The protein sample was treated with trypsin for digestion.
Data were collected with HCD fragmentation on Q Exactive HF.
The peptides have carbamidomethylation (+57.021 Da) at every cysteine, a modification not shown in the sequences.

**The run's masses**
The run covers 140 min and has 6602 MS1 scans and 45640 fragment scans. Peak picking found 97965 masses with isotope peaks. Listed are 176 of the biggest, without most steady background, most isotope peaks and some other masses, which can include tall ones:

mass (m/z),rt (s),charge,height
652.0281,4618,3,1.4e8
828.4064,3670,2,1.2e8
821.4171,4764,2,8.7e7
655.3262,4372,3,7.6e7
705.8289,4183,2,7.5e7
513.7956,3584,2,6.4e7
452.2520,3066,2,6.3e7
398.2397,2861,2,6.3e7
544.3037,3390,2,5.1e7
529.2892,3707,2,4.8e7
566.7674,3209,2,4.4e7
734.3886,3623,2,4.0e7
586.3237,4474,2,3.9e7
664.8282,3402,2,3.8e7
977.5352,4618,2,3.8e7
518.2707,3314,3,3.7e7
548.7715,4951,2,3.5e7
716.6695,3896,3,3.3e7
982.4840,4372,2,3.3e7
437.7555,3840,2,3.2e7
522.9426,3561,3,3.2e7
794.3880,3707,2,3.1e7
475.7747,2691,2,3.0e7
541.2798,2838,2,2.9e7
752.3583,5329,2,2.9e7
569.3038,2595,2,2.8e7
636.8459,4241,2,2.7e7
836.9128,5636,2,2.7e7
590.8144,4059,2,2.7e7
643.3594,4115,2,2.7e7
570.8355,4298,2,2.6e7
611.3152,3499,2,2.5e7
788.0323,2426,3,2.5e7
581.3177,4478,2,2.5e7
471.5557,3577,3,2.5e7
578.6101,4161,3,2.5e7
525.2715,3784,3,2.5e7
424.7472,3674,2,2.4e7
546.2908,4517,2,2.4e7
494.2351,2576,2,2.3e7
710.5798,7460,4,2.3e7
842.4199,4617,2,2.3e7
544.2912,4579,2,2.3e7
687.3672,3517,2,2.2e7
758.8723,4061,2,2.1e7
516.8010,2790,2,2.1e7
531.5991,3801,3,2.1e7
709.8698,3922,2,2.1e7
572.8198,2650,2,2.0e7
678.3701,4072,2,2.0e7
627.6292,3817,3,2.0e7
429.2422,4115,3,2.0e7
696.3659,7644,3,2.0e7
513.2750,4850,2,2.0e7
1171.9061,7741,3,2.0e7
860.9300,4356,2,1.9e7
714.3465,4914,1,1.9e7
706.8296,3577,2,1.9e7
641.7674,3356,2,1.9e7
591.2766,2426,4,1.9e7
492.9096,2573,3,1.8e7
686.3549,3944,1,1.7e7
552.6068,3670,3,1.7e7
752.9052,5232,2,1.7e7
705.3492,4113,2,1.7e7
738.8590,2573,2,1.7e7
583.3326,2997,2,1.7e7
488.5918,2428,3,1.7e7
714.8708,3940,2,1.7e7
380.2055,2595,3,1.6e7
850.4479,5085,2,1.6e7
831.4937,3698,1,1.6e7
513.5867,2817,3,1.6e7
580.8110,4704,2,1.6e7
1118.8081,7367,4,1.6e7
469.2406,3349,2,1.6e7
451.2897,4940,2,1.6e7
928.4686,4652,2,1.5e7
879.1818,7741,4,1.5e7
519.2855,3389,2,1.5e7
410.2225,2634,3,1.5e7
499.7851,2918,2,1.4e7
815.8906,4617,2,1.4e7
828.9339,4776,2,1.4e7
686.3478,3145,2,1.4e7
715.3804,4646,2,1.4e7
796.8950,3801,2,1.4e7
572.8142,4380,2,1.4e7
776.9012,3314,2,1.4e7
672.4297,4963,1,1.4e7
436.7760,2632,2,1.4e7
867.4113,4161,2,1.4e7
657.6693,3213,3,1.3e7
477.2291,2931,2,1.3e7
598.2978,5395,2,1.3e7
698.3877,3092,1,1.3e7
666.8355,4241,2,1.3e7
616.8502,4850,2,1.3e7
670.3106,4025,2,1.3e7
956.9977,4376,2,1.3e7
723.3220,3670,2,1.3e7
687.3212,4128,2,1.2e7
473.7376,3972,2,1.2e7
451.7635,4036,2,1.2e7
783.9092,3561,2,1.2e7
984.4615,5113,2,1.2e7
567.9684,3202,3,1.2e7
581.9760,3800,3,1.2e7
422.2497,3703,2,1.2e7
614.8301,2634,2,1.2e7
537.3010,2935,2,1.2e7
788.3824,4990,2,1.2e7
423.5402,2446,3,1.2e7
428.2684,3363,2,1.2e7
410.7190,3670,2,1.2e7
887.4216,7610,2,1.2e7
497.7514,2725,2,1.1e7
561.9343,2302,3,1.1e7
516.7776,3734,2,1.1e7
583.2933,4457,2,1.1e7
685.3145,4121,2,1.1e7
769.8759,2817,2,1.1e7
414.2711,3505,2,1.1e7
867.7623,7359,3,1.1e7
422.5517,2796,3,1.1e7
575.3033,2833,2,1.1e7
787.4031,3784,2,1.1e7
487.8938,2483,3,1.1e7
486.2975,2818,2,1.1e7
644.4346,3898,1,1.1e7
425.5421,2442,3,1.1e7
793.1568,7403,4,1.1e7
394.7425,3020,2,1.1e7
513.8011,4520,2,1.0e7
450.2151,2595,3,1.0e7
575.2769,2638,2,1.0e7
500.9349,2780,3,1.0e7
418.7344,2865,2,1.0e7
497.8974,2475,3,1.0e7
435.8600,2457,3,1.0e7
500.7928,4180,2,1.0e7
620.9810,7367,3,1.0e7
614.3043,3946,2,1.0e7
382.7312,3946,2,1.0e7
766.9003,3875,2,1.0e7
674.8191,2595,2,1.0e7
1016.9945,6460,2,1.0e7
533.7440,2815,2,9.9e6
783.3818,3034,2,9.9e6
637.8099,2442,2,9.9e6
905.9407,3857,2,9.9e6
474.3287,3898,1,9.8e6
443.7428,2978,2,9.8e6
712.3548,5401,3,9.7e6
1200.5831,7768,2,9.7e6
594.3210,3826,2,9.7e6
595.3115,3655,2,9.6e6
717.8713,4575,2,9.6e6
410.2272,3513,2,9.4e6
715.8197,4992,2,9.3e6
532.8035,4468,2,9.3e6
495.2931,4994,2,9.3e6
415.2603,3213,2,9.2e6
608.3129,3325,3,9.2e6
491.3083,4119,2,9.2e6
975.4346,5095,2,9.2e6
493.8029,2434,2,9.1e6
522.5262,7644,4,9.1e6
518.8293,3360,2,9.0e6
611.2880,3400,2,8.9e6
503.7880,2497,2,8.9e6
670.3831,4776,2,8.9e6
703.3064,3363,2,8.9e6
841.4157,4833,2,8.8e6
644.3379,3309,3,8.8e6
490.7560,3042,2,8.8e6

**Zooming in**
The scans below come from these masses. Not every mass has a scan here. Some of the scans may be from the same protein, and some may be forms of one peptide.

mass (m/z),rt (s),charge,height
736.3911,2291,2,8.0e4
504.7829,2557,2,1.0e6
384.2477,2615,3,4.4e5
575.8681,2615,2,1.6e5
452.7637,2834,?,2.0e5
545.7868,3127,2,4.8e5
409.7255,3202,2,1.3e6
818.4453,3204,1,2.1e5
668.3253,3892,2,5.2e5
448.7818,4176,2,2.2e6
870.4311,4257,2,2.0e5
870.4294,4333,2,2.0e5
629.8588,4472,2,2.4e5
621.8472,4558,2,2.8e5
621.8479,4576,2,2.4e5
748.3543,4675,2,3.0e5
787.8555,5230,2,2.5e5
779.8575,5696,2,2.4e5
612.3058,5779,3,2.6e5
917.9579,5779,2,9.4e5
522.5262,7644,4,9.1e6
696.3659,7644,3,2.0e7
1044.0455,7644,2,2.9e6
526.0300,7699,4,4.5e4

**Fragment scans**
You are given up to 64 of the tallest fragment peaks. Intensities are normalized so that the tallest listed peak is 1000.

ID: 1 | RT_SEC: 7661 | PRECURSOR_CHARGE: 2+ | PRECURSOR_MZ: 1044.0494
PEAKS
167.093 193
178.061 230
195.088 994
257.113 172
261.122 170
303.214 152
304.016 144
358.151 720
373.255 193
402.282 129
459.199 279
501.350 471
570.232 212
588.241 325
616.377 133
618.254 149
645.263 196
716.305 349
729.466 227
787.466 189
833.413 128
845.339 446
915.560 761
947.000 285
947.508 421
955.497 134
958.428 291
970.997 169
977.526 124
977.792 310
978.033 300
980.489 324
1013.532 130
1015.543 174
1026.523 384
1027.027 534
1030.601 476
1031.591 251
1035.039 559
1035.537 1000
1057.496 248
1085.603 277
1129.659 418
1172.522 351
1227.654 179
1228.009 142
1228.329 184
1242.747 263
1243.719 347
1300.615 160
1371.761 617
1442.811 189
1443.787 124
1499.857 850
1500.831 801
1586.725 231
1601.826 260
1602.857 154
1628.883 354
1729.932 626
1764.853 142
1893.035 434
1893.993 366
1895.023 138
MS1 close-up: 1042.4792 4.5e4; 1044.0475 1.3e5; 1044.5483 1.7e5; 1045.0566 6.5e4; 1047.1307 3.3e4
ID: GHYTEGAELVDSVLDVVRK
Confidence in the match: 90%
Annotated peaks: 303.214 = y2, 402.282 = y3, 501.350 = y4, 616.377 = y5, 729.466 = y6, 915.560 = y8, 1129.659 = y10, 1242.747 = y11, 1442.811 = y13, 1499.857 = y14, 1628.883 = y15, 1729.932 = y16, 947.000 = y17^2, 1015.543 = y18^2, 195.088 = b2, 358.151 = b3, 459.199 = b4, 588.241 = b5, 645.263 = b6, 716.305 = b7, 845.339 = b8, 958.428 = b9, 1057.496 = b10, 1172.522 = b11, 1586.725 = b15, 970.997 = b18^2, 570.232 = b5-18, 167.093 = a2, 1035.039 = prec-18^2, 1035.537 = prec-17^2, 947.508 = y17^2 iso1

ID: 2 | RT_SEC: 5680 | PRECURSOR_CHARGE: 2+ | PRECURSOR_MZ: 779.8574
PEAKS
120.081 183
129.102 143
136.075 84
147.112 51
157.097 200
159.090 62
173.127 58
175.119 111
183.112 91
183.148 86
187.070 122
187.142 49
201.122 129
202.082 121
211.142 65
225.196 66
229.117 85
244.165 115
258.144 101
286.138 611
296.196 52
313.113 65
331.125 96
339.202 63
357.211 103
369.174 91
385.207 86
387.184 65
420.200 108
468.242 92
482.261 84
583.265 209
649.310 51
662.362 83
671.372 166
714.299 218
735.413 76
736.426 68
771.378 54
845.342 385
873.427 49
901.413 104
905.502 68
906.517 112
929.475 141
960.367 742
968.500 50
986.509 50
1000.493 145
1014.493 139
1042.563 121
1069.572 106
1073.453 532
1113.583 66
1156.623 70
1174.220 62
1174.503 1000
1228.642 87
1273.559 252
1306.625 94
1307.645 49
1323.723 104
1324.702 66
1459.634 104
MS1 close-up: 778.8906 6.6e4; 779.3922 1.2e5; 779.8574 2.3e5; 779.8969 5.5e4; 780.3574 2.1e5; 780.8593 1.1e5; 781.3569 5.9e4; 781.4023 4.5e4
ID: no reliable match

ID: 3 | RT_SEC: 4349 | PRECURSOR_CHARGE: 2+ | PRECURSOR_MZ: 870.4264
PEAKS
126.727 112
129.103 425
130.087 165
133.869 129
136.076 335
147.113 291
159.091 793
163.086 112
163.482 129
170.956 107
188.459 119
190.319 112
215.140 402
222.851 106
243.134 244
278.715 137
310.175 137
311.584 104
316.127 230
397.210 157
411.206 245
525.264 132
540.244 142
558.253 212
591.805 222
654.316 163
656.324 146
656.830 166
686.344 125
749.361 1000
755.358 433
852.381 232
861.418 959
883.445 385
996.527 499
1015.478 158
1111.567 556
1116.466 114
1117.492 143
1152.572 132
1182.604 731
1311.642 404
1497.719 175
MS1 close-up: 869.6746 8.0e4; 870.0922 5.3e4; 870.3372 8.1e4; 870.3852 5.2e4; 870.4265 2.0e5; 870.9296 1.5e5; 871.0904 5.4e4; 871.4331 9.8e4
ID: unassigned

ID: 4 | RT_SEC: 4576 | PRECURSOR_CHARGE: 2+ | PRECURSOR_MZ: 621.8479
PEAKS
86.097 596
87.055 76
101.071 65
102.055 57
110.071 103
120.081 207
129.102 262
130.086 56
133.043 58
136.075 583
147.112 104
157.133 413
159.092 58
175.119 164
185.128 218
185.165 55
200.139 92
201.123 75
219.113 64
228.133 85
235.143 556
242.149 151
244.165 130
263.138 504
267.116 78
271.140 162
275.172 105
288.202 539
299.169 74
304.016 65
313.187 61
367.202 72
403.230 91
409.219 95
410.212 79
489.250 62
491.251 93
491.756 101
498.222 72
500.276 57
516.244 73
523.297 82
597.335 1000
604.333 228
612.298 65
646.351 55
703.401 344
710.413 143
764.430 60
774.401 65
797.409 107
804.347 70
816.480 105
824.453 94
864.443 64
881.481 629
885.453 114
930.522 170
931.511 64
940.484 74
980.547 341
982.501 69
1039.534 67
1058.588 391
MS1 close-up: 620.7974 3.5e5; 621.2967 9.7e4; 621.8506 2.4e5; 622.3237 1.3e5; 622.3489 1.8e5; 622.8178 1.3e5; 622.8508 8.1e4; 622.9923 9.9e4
ID: VYVGNLPPDIR
Confidence in the match: 99%
Annotated peaks: 175.119 = y1, 288.202 = y2, 403.230 = y3, 500.276 = y4, 597.335 = y5, 299.169 = y5^2, 710.413 = y6, 824.453 = y7, 881.481 = y8, 980.547 = y9, 263.138 = b2, 646.351 = b6, 864.443 = y8-17, 516.244 = b5-17, 235.143 = a2, 200.139 = int NL-28, 228.133 = int NL, 271.140 = int VGN, 86.097 = imm(L/I), 87.055 = imm(N), 136.075 = imm(Y)

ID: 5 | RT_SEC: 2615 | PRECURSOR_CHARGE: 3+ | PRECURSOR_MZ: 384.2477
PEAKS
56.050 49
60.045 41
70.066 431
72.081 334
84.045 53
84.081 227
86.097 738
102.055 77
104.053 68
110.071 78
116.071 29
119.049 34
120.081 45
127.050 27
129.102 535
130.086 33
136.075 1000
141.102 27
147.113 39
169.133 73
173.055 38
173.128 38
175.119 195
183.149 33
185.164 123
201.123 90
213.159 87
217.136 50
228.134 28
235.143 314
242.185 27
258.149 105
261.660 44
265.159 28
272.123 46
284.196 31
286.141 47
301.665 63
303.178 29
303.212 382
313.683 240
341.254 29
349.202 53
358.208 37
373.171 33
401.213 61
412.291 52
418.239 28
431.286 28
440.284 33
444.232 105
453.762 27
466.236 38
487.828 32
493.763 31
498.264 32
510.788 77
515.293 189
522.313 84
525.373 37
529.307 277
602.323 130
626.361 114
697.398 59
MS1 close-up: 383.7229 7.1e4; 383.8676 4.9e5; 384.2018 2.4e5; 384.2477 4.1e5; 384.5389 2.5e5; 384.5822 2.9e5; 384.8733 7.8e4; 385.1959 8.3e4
ID: IKVIAPPERK
Confidence in the match: 90%
Annotated peaks: 147.113 = y1, 303.212 = y2, 529.307 = y4, 265.159 = y4^2, 626.361 = y5, 313.683 = y5^2, 697.398 = y6, 349.202 = y6^2, 242.185 = b2, 341.254 = b3, 525.373 = b5, 129.102 = y1-18, 130.086 = y1-17, 284.196 = int VIA, 412.291 = int KVIA, 70.066 = imm(P), 72.081 = imm(V), 84.045 = imm(E-18), 84.081 = imm(K-17), 86.097 = imm(L/I), 102.055 = imm(E)

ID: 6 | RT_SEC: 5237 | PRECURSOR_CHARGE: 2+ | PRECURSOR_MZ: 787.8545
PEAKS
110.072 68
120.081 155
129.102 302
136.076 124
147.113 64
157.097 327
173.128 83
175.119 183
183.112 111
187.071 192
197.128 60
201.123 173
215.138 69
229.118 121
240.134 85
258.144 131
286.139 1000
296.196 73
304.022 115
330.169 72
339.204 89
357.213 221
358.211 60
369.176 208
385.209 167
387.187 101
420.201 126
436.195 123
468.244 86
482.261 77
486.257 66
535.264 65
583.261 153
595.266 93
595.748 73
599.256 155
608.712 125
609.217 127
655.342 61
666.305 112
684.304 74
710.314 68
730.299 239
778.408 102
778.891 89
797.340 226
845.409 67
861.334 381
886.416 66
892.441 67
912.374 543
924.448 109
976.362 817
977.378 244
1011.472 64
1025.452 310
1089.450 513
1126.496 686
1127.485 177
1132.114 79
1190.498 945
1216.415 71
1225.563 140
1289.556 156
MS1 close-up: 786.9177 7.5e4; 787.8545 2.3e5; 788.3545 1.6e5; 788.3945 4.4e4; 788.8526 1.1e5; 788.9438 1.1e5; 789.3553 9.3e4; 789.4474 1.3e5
ID: unknown

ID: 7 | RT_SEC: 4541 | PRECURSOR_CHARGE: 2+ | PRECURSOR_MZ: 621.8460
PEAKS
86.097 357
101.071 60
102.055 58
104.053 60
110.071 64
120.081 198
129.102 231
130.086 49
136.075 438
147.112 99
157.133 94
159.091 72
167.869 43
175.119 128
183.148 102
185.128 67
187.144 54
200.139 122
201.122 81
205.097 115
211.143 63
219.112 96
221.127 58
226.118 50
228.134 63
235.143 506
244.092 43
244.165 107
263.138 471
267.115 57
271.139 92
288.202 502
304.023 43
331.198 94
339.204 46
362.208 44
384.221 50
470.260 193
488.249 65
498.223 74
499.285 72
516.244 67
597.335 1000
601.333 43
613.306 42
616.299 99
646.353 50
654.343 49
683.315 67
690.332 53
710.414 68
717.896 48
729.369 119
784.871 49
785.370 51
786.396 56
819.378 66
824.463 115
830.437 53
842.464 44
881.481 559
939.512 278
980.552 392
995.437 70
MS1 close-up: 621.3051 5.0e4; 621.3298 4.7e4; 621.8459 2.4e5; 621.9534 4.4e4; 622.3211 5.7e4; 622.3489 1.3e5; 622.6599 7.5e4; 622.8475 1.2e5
Same precursor as scan 4. The peaks in common include scan 4's b6, y1, y2, y5, y6, y7, y8 and y9.
ID: VYVGNLPPDIR
Confidence in the match: 99%
Annotated peaks: 175.119 = y1, 288.202 = y2, 597.335 = y5, 710.414 = y6, 824.463 = y7, 881.481 = y8, 980.552 = y9, 263.138 = b2, 362.208 = b3, 646.353 = b6, 516.244 = b5-17, 235.143 = a2, 183.148 = int LP-28, 200.139 = int NL-28, 211.143 = int LP, 228.134 = int NL, 271.139 = int VGN, 384.221 = int VGNL, 86.097 = imm(L/I), 136.075 = imm(Y)

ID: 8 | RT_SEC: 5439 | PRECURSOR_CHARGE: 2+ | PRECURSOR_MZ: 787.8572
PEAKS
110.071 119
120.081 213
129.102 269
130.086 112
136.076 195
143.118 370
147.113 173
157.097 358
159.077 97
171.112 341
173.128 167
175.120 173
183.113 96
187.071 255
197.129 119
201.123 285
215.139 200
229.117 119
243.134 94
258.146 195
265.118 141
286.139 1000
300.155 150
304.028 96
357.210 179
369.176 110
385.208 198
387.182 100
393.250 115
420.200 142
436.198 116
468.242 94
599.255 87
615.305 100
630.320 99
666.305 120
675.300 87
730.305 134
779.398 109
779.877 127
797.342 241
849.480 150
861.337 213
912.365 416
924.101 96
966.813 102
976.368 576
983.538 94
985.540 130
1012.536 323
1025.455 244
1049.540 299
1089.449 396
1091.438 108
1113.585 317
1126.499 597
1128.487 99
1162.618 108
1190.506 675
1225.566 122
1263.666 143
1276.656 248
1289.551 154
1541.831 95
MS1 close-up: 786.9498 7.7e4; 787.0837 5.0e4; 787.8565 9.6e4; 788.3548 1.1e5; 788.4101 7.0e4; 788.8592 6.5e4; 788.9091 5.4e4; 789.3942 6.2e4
ID: unknown

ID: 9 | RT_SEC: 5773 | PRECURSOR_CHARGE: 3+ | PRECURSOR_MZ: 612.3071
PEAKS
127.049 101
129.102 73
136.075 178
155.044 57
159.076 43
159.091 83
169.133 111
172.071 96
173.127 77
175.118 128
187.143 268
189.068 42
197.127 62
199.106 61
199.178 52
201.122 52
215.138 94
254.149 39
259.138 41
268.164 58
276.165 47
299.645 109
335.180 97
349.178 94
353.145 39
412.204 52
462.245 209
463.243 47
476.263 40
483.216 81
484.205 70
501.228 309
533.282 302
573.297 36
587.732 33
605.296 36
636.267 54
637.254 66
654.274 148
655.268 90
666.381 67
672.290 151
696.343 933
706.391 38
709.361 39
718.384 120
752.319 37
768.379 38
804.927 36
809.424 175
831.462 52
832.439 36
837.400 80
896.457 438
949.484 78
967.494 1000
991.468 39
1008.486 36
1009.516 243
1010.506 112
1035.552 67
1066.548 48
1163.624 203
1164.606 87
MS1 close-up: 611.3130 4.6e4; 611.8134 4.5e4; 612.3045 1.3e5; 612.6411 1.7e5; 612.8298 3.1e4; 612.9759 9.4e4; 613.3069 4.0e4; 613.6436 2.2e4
ID: GNPTSTNPVASIYAWTR
Confidence in the match: 99%
Annotated peaks: 175.118 = y1, 276.165 = y2, 462.245 = y3, 533.282 = y4, 696.343 = y5, 809.424 = y6, 896.457 = y7, 967.494 = y8, 1066.548 = y9, 1163.624 = y10, 172.071 = b2, 672.290 = b7, 259.138 = y2-17, 949.484 = y8-18, 155.044 = b2-17, 353.145 = b4-17, 654.274 = b7-18, 655.268 = b7-17, 752.319 = b8-17, 159.076 = int AS, 169.133 = int PV-28, 173.127 = int SI-28, 197.127 = int PV, 199.106 = int PT, 201.122 = int SI, 268.164 = int PVA, 501.228 = int PTSTN, 136.075 = imm(Y), 159.091 = imm(W)

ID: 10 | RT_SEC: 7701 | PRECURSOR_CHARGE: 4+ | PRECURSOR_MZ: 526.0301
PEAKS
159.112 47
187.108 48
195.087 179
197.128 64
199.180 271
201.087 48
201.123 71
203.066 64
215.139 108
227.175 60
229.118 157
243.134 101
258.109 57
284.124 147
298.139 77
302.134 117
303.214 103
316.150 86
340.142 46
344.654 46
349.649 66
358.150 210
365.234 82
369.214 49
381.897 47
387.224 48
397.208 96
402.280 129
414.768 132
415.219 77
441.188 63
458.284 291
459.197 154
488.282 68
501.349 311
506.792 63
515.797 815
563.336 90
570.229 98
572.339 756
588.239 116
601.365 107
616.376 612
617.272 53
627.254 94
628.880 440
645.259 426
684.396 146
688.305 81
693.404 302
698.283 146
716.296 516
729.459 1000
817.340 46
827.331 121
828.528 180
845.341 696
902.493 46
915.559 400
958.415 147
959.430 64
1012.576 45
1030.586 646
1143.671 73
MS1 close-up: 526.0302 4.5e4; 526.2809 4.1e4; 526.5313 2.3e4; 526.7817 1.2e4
ID: unassigned

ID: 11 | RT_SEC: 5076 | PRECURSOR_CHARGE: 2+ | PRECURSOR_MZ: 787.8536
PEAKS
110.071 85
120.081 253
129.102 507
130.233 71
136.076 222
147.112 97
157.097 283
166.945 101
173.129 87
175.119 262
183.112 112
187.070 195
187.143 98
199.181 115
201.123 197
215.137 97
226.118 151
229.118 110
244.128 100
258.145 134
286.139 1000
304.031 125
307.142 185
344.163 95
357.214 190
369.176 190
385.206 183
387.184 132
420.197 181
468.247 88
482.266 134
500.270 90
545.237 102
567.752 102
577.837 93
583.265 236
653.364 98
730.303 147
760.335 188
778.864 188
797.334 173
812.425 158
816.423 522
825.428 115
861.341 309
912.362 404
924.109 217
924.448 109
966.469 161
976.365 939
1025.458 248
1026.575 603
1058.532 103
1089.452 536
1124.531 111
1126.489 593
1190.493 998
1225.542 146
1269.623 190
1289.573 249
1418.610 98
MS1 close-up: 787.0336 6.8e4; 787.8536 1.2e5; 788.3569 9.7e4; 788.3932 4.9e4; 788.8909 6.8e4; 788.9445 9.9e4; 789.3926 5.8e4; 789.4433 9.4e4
ID: not identified

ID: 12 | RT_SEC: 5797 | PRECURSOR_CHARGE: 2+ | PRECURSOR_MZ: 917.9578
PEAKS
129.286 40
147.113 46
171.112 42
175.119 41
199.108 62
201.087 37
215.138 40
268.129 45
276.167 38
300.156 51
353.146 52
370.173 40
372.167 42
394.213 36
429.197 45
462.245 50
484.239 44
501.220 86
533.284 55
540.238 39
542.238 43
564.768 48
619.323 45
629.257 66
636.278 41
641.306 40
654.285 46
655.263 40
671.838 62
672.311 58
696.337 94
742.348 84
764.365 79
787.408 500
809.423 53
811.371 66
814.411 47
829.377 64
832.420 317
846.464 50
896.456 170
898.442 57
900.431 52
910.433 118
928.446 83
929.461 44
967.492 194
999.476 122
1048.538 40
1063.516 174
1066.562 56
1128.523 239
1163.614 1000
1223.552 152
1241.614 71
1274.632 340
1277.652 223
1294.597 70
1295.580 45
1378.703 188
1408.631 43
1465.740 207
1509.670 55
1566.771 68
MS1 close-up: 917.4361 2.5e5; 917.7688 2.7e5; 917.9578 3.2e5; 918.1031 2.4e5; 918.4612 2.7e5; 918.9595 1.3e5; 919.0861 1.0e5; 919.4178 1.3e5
The same neutral mass as scan 9, at another charge and at about the same time. Shared peaks include that scan's y3, y4, y5, y6, y7, y8, y9 and y10.
ID: GNPTSTNPVASIYAWTR
Confidence in the match: 99%
Annotated peaks: 175.119 = y1, 276.167 = y2, 462.245 = y3, 533.284 = y4, 696.337 = y5, 809.423 = y6, 896.456 = y7, 967.492 = y8, 1066.562 = y9, 1163.614 = y10, 1277.652 = y11, 1378.703 = y12, 1465.740 = y13, 1566.771 = y14, 832.420 = y15^2, 370.173 = b4, 1048.538 = y9-18, 353.146 = b4-17, 540.238 = b6-18, 654.285 = b7-18, 655.263 = b7-17, 171.112 = int VA, 199.108 = int PT
Likely co-fragmented peptide: AYHEQLSVAEITNACFEPANQMVK (3+), giving 147.113 = y1, 372.167 = b3, 619.323 = y5, 742.348 = b6, 787.408 = y7, 829.377 = b7, 928.446 = b8, 1063.516 = y9, 1128.523 = b10, 1223.552 = y10, 1241.614 = b11, 1408.631 = y12, 1509.670 = y13

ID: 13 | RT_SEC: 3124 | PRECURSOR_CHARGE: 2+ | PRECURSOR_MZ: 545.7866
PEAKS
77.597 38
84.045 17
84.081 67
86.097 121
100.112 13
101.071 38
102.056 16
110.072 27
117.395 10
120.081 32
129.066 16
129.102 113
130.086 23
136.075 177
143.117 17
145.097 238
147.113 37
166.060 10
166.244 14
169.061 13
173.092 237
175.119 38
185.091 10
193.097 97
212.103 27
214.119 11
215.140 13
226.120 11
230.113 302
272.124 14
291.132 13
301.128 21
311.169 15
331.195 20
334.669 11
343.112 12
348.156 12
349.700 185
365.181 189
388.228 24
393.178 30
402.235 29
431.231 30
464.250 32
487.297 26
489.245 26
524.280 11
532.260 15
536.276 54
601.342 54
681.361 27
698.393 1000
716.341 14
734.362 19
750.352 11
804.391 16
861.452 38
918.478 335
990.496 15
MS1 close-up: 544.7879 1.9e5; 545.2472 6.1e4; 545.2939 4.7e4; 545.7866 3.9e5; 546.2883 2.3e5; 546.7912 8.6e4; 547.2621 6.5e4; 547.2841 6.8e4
ID: TAGYPNVNVR
Confidence in the match: 99%
Annotated peaks: 175.119 = y1, 388.228 = y3, 487.297 = y4, 601.342 = y5, 698.393 = y6, 349.700 = y6^2, 861.452 = y7, 431.231 = y7^2, 918.478 = y8, 173.092 = b2, 230.113 = b3, 393.178 = b4, 681.361 = y6-17, 212.103 = b3-18, 145.097 = a2, 365.181 = a4, 101.071 = int AG-28, 129.066 = int AG, 214.119 = int NV, 311.169 = int PNV, 524.280 = int PNVNV, 136.075 = imm(Y)

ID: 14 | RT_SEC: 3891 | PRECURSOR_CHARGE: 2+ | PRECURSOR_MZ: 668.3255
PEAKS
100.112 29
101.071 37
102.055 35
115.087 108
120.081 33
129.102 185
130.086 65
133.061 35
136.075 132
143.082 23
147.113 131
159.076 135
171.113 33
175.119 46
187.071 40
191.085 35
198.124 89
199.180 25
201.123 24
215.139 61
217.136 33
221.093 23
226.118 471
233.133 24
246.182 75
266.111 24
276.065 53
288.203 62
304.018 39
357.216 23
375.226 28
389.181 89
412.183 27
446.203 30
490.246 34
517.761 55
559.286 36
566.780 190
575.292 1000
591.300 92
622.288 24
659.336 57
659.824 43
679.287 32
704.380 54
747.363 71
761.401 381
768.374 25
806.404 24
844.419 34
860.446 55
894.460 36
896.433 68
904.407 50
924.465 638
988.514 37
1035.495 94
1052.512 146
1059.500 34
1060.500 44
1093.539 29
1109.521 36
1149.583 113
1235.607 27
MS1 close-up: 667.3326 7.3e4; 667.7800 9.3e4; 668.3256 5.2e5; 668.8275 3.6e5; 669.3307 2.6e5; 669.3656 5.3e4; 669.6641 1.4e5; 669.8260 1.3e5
ID: DAPQYGLTDEVK
Confidence in the match: 99%
Annotated peaks: 147.113 = y1, 246.182 = y2, 375.226 = y3, 490.246 = y4, 591.300 = y5, 704.380 = y6, 761.401 = y7, 924.465 = y8, 1052.512 = y9, 1149.583 = y10, 575.292 = y10^2, 187.071 = b2, 412.183 = b4, 129.102 = y1-18, 130.086 = y1-17, 357.216 = y3-18, 1035.495 = y9-17, 517.761 = y9-18^2, 566.780 = y10-17^2, 266.111 = b3-18, 159.076 = a2, 171.113 = int GL, 198.124 = int PQ-28, 215.139 = int LT, 221.093 = int YG, 226.118 = int PQ, 389.181 = int PQY, 446.203 = int PQYG, 559.286 = int PQYGL, 101.071 = imm(Q), 102.055 = imm(E), 136.075 = imm(Y)

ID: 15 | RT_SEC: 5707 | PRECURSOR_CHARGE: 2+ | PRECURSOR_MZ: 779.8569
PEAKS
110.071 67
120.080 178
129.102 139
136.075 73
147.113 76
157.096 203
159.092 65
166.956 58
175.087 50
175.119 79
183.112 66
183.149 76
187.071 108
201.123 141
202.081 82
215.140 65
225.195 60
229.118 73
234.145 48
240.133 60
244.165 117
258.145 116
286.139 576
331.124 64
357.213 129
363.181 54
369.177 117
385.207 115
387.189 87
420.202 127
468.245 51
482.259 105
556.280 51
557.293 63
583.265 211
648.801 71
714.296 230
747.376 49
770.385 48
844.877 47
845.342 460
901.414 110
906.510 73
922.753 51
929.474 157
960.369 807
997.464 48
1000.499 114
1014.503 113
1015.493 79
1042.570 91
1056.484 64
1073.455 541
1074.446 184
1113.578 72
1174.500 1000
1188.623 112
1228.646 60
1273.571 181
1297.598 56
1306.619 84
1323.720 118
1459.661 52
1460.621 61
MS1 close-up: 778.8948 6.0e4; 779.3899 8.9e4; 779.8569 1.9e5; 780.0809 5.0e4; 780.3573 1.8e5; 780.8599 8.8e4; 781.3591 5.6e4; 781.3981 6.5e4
ID: unidentified

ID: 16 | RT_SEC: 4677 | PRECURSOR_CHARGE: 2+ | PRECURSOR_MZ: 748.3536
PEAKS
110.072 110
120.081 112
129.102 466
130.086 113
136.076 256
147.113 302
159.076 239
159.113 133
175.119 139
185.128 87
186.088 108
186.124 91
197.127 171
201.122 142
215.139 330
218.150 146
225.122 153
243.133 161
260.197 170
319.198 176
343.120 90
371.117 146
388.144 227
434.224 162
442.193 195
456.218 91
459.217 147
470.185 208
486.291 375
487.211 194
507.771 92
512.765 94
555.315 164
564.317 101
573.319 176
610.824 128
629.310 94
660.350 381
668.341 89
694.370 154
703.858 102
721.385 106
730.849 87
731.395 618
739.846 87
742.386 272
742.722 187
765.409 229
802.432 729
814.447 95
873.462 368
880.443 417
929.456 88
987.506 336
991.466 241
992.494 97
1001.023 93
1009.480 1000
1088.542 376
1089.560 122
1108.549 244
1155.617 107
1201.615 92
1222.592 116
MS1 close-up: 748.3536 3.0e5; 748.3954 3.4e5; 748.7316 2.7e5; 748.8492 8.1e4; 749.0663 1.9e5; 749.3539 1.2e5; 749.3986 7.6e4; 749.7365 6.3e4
ID: TGDNVEDAFLDTAK
Confidence in the match: 99%
Annotated peaks: 147.113 = y1, 218.150 = y2, 319.198 = y3, 434.224 = y4, 694.370 = y6, 765.409 = y7, 880.443 = y8, 1009.480 = y9, 1108.549 = y10, 1222.592 = y11, 159.076 = b2, 388.144 = b4, 487.211 = b5, 129.102 = y1-18, 130.086 = y1-17, 201.122 = y2-17, 991.466 = y9-18, 371.117 = b4-17, 470.185 = b5-17, 459.217 = a5, 120.081 = imm(F)
Likely co-fragmented peptide: ELEKEGKDILTNAAASSPELK (3+), giving 243.133 = b2, 260.197 = y2, 486.291 = y4, 573.319 = y5, 629.310 = b5, 660.350 = y6, 731.395 = y7, 802.432 = y8, 873.462 = y9, 929.456 = b8, 987.506 = y10, 1155.617 = b10

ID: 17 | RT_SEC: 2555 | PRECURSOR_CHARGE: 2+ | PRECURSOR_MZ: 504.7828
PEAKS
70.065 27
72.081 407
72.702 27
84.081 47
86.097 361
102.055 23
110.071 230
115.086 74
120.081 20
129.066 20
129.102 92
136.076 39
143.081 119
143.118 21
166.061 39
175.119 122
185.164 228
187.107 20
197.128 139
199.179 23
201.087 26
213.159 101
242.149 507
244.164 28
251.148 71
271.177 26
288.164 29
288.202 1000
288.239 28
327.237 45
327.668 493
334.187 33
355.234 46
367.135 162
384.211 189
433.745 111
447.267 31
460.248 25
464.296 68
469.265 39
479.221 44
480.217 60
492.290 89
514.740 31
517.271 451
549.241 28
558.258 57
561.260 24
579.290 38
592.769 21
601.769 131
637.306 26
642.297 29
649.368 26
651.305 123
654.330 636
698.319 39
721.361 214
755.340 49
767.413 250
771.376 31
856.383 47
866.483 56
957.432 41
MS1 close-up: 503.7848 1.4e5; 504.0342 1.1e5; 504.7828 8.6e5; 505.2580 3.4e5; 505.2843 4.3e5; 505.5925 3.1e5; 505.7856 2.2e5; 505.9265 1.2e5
ID: AAVIHGGDLR
Confidence in the match: 99%
Annotated peaks: 175.119 = y1, 288.202 = y2, 460.248 = y4, 517.271 = y5, 654.330 = y6, 327.668 = y6^2, 767.413 = y7, 384.211 = y7^2, 866.483 = y8, 433.745 = y8^2, 469.265 = y9^2, 143.081 = b2, 242.149 = b3, 355.234 = b4, 492.290 = b5, 721.361 = b8, 271.177 = y2-17, 637.306 = y6-17, 115.086 = a2, 327.237 = a4, 464.296 = a5, 185.164 = int VI-28, 213.159 = int VI, 251.148 = int IH, 367.135 = int HGGD, 72.081 = imm(V), 86.097 = imm(L/I), 110.071 = imm(H)

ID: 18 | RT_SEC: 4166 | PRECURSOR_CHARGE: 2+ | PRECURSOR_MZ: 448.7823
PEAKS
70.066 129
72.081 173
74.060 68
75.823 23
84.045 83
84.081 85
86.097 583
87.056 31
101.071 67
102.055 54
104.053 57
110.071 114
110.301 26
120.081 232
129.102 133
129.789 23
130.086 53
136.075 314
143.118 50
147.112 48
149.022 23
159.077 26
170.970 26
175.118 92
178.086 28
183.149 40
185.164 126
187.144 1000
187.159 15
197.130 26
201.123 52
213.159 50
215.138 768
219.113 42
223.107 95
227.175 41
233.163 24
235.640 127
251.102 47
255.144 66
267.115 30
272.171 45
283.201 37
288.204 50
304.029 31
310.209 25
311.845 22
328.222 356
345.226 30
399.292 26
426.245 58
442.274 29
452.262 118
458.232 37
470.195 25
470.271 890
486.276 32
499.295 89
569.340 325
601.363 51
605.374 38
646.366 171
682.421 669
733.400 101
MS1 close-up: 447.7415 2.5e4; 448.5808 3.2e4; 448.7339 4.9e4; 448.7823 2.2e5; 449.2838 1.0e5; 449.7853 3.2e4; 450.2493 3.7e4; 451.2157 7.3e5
ID: TLLVPTPR
Confidence in the match: 70%
Annotated peaks: 175.118 = y1, 272.171 = y2, 470.271 = y4, 235.640 = y4^2, 569.340 = y5, 682.421 = y6, 215.138 = b2, 328.222 = b3, 255.144 = y2-17, 452.262 = y4-18, 197.130 = b2-18, 310.209 = b3-18, 74.060 = a1, 187.144 = a2, 185.164 = int LV-28, 213.159 = int LV, 227.175 = int LL, 70.066 = imm(P), 72.081 = imm(V), 86.097 = imm(L/I)

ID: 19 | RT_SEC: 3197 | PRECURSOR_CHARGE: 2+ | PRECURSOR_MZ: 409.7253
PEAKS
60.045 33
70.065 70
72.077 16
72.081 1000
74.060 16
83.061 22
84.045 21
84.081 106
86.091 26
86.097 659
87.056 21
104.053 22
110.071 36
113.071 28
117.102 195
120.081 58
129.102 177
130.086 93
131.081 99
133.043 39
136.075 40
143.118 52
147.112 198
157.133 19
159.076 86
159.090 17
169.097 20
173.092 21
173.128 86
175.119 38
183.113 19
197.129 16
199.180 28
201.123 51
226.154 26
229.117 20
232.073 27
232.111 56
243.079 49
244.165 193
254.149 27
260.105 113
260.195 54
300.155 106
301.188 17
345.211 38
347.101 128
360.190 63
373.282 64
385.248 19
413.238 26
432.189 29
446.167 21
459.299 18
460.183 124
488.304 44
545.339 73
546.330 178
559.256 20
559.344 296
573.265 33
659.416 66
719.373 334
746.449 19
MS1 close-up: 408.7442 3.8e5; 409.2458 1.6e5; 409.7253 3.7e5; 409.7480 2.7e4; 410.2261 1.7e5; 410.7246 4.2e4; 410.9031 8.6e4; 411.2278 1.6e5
ID: VCADLIK
Confidence in the match: 95%
Annotated peaks: 147.112 = y1, 260.195 = y2, 373.282 = y3, 488.304 = y4, 559.344 = y5, 719.373 = y6, 360.190 = y6^2, 260.105 = b2, 446.167 = b4, 559.256 = b5, 129.102 = y1-18, 130.086 = y1-17, 232.111 = a2, 201.123 = int DL-28, 229.117 = int DL, 232.073 = int CA, 300.155 = int ADL, 347.101 = int CAD, 413.238 = int ADLI, 460.183 = int CADL, 72.081 = imm(V), 84.081 = imm(K-17), 86.097 = imm(L/I), 133.043 = imm(C(cam))

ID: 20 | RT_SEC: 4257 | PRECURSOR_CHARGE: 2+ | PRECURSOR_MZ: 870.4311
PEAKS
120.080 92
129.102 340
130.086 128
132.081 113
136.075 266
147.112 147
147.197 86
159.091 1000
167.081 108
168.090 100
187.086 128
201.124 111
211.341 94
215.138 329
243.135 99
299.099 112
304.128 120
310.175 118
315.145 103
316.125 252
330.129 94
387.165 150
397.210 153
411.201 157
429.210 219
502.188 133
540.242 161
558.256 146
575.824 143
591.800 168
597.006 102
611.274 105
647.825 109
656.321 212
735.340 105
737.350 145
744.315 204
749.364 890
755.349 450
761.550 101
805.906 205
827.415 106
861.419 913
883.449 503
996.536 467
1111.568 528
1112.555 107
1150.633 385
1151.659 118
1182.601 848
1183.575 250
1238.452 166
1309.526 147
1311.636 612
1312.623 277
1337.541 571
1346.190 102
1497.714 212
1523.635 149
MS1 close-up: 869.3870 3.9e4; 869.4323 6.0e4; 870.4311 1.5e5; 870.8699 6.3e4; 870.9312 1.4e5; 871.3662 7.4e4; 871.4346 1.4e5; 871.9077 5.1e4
ID: unidentified

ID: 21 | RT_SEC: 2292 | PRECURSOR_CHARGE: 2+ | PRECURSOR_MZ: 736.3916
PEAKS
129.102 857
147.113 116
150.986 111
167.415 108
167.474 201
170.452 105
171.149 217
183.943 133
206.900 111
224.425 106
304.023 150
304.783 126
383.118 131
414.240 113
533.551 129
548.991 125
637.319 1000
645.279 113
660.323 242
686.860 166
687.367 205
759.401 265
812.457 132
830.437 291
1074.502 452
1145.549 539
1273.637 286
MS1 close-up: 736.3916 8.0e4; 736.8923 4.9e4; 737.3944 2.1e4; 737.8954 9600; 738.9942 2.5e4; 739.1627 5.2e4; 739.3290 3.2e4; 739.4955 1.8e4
ID: VVKADEAVANEQAK
Confidence in the match: 99%
Annotated peaks: 147.113 = y1, 660.323 = y6, 759.401 = y7, 830.437 = y8, 1074.502 = y10, 1145.549 = y11, 1273.637 = y12, 637.319 = y12^2, 686.860 = y13^2, 812.457 = b8, 129.102 = y1-18, 171.149 = a2, 687.367 = y13^2 iso1

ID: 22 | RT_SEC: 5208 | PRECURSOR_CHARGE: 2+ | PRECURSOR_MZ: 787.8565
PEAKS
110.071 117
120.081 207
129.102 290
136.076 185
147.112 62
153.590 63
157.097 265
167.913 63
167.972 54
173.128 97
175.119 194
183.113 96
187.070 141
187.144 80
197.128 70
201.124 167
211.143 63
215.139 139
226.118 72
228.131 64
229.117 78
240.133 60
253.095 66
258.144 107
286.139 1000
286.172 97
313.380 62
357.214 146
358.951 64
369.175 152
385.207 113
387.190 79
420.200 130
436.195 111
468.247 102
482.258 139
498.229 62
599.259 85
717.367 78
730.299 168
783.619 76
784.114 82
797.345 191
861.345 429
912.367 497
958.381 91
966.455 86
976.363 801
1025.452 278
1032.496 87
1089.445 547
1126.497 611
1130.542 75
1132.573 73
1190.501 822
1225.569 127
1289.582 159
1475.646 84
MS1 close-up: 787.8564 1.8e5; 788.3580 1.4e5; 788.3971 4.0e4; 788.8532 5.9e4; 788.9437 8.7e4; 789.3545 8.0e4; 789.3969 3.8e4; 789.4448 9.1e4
ID: unknown

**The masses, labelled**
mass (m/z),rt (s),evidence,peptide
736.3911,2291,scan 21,VVKADEAVANEQAK
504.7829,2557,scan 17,AAVIHGGDLR
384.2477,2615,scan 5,IKVIAPPERK
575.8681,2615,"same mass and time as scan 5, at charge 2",IKVIAPPERK
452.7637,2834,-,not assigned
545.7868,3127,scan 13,TAGYPNVNVR
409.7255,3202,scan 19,VCADLIK
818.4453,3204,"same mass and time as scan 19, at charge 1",VCADLIK
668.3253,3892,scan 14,DAPQYGLTDEVK
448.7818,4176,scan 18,TLLVPTPR (uncertain)
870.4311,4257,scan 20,not assigned
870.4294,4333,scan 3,not assigned
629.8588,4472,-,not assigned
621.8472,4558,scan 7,VYVGNLPPDIR
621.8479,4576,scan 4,VYVGNLPPDIR
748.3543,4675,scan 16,TGDNVEDAFLDTAK
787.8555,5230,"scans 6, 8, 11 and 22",not assigned
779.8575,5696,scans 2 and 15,not assigned
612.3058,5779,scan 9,GNPTSTNPVASIYAWTR
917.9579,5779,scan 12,GNPTSTNPVASIYAWTR
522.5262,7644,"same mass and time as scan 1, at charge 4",GHYTEGAELVDSVLDVVRK
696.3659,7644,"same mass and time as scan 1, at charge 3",GHYTEGAELVDSVLDVVRK
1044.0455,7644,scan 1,GHYTEGAELVDSVLDVVRK
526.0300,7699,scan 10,not assigned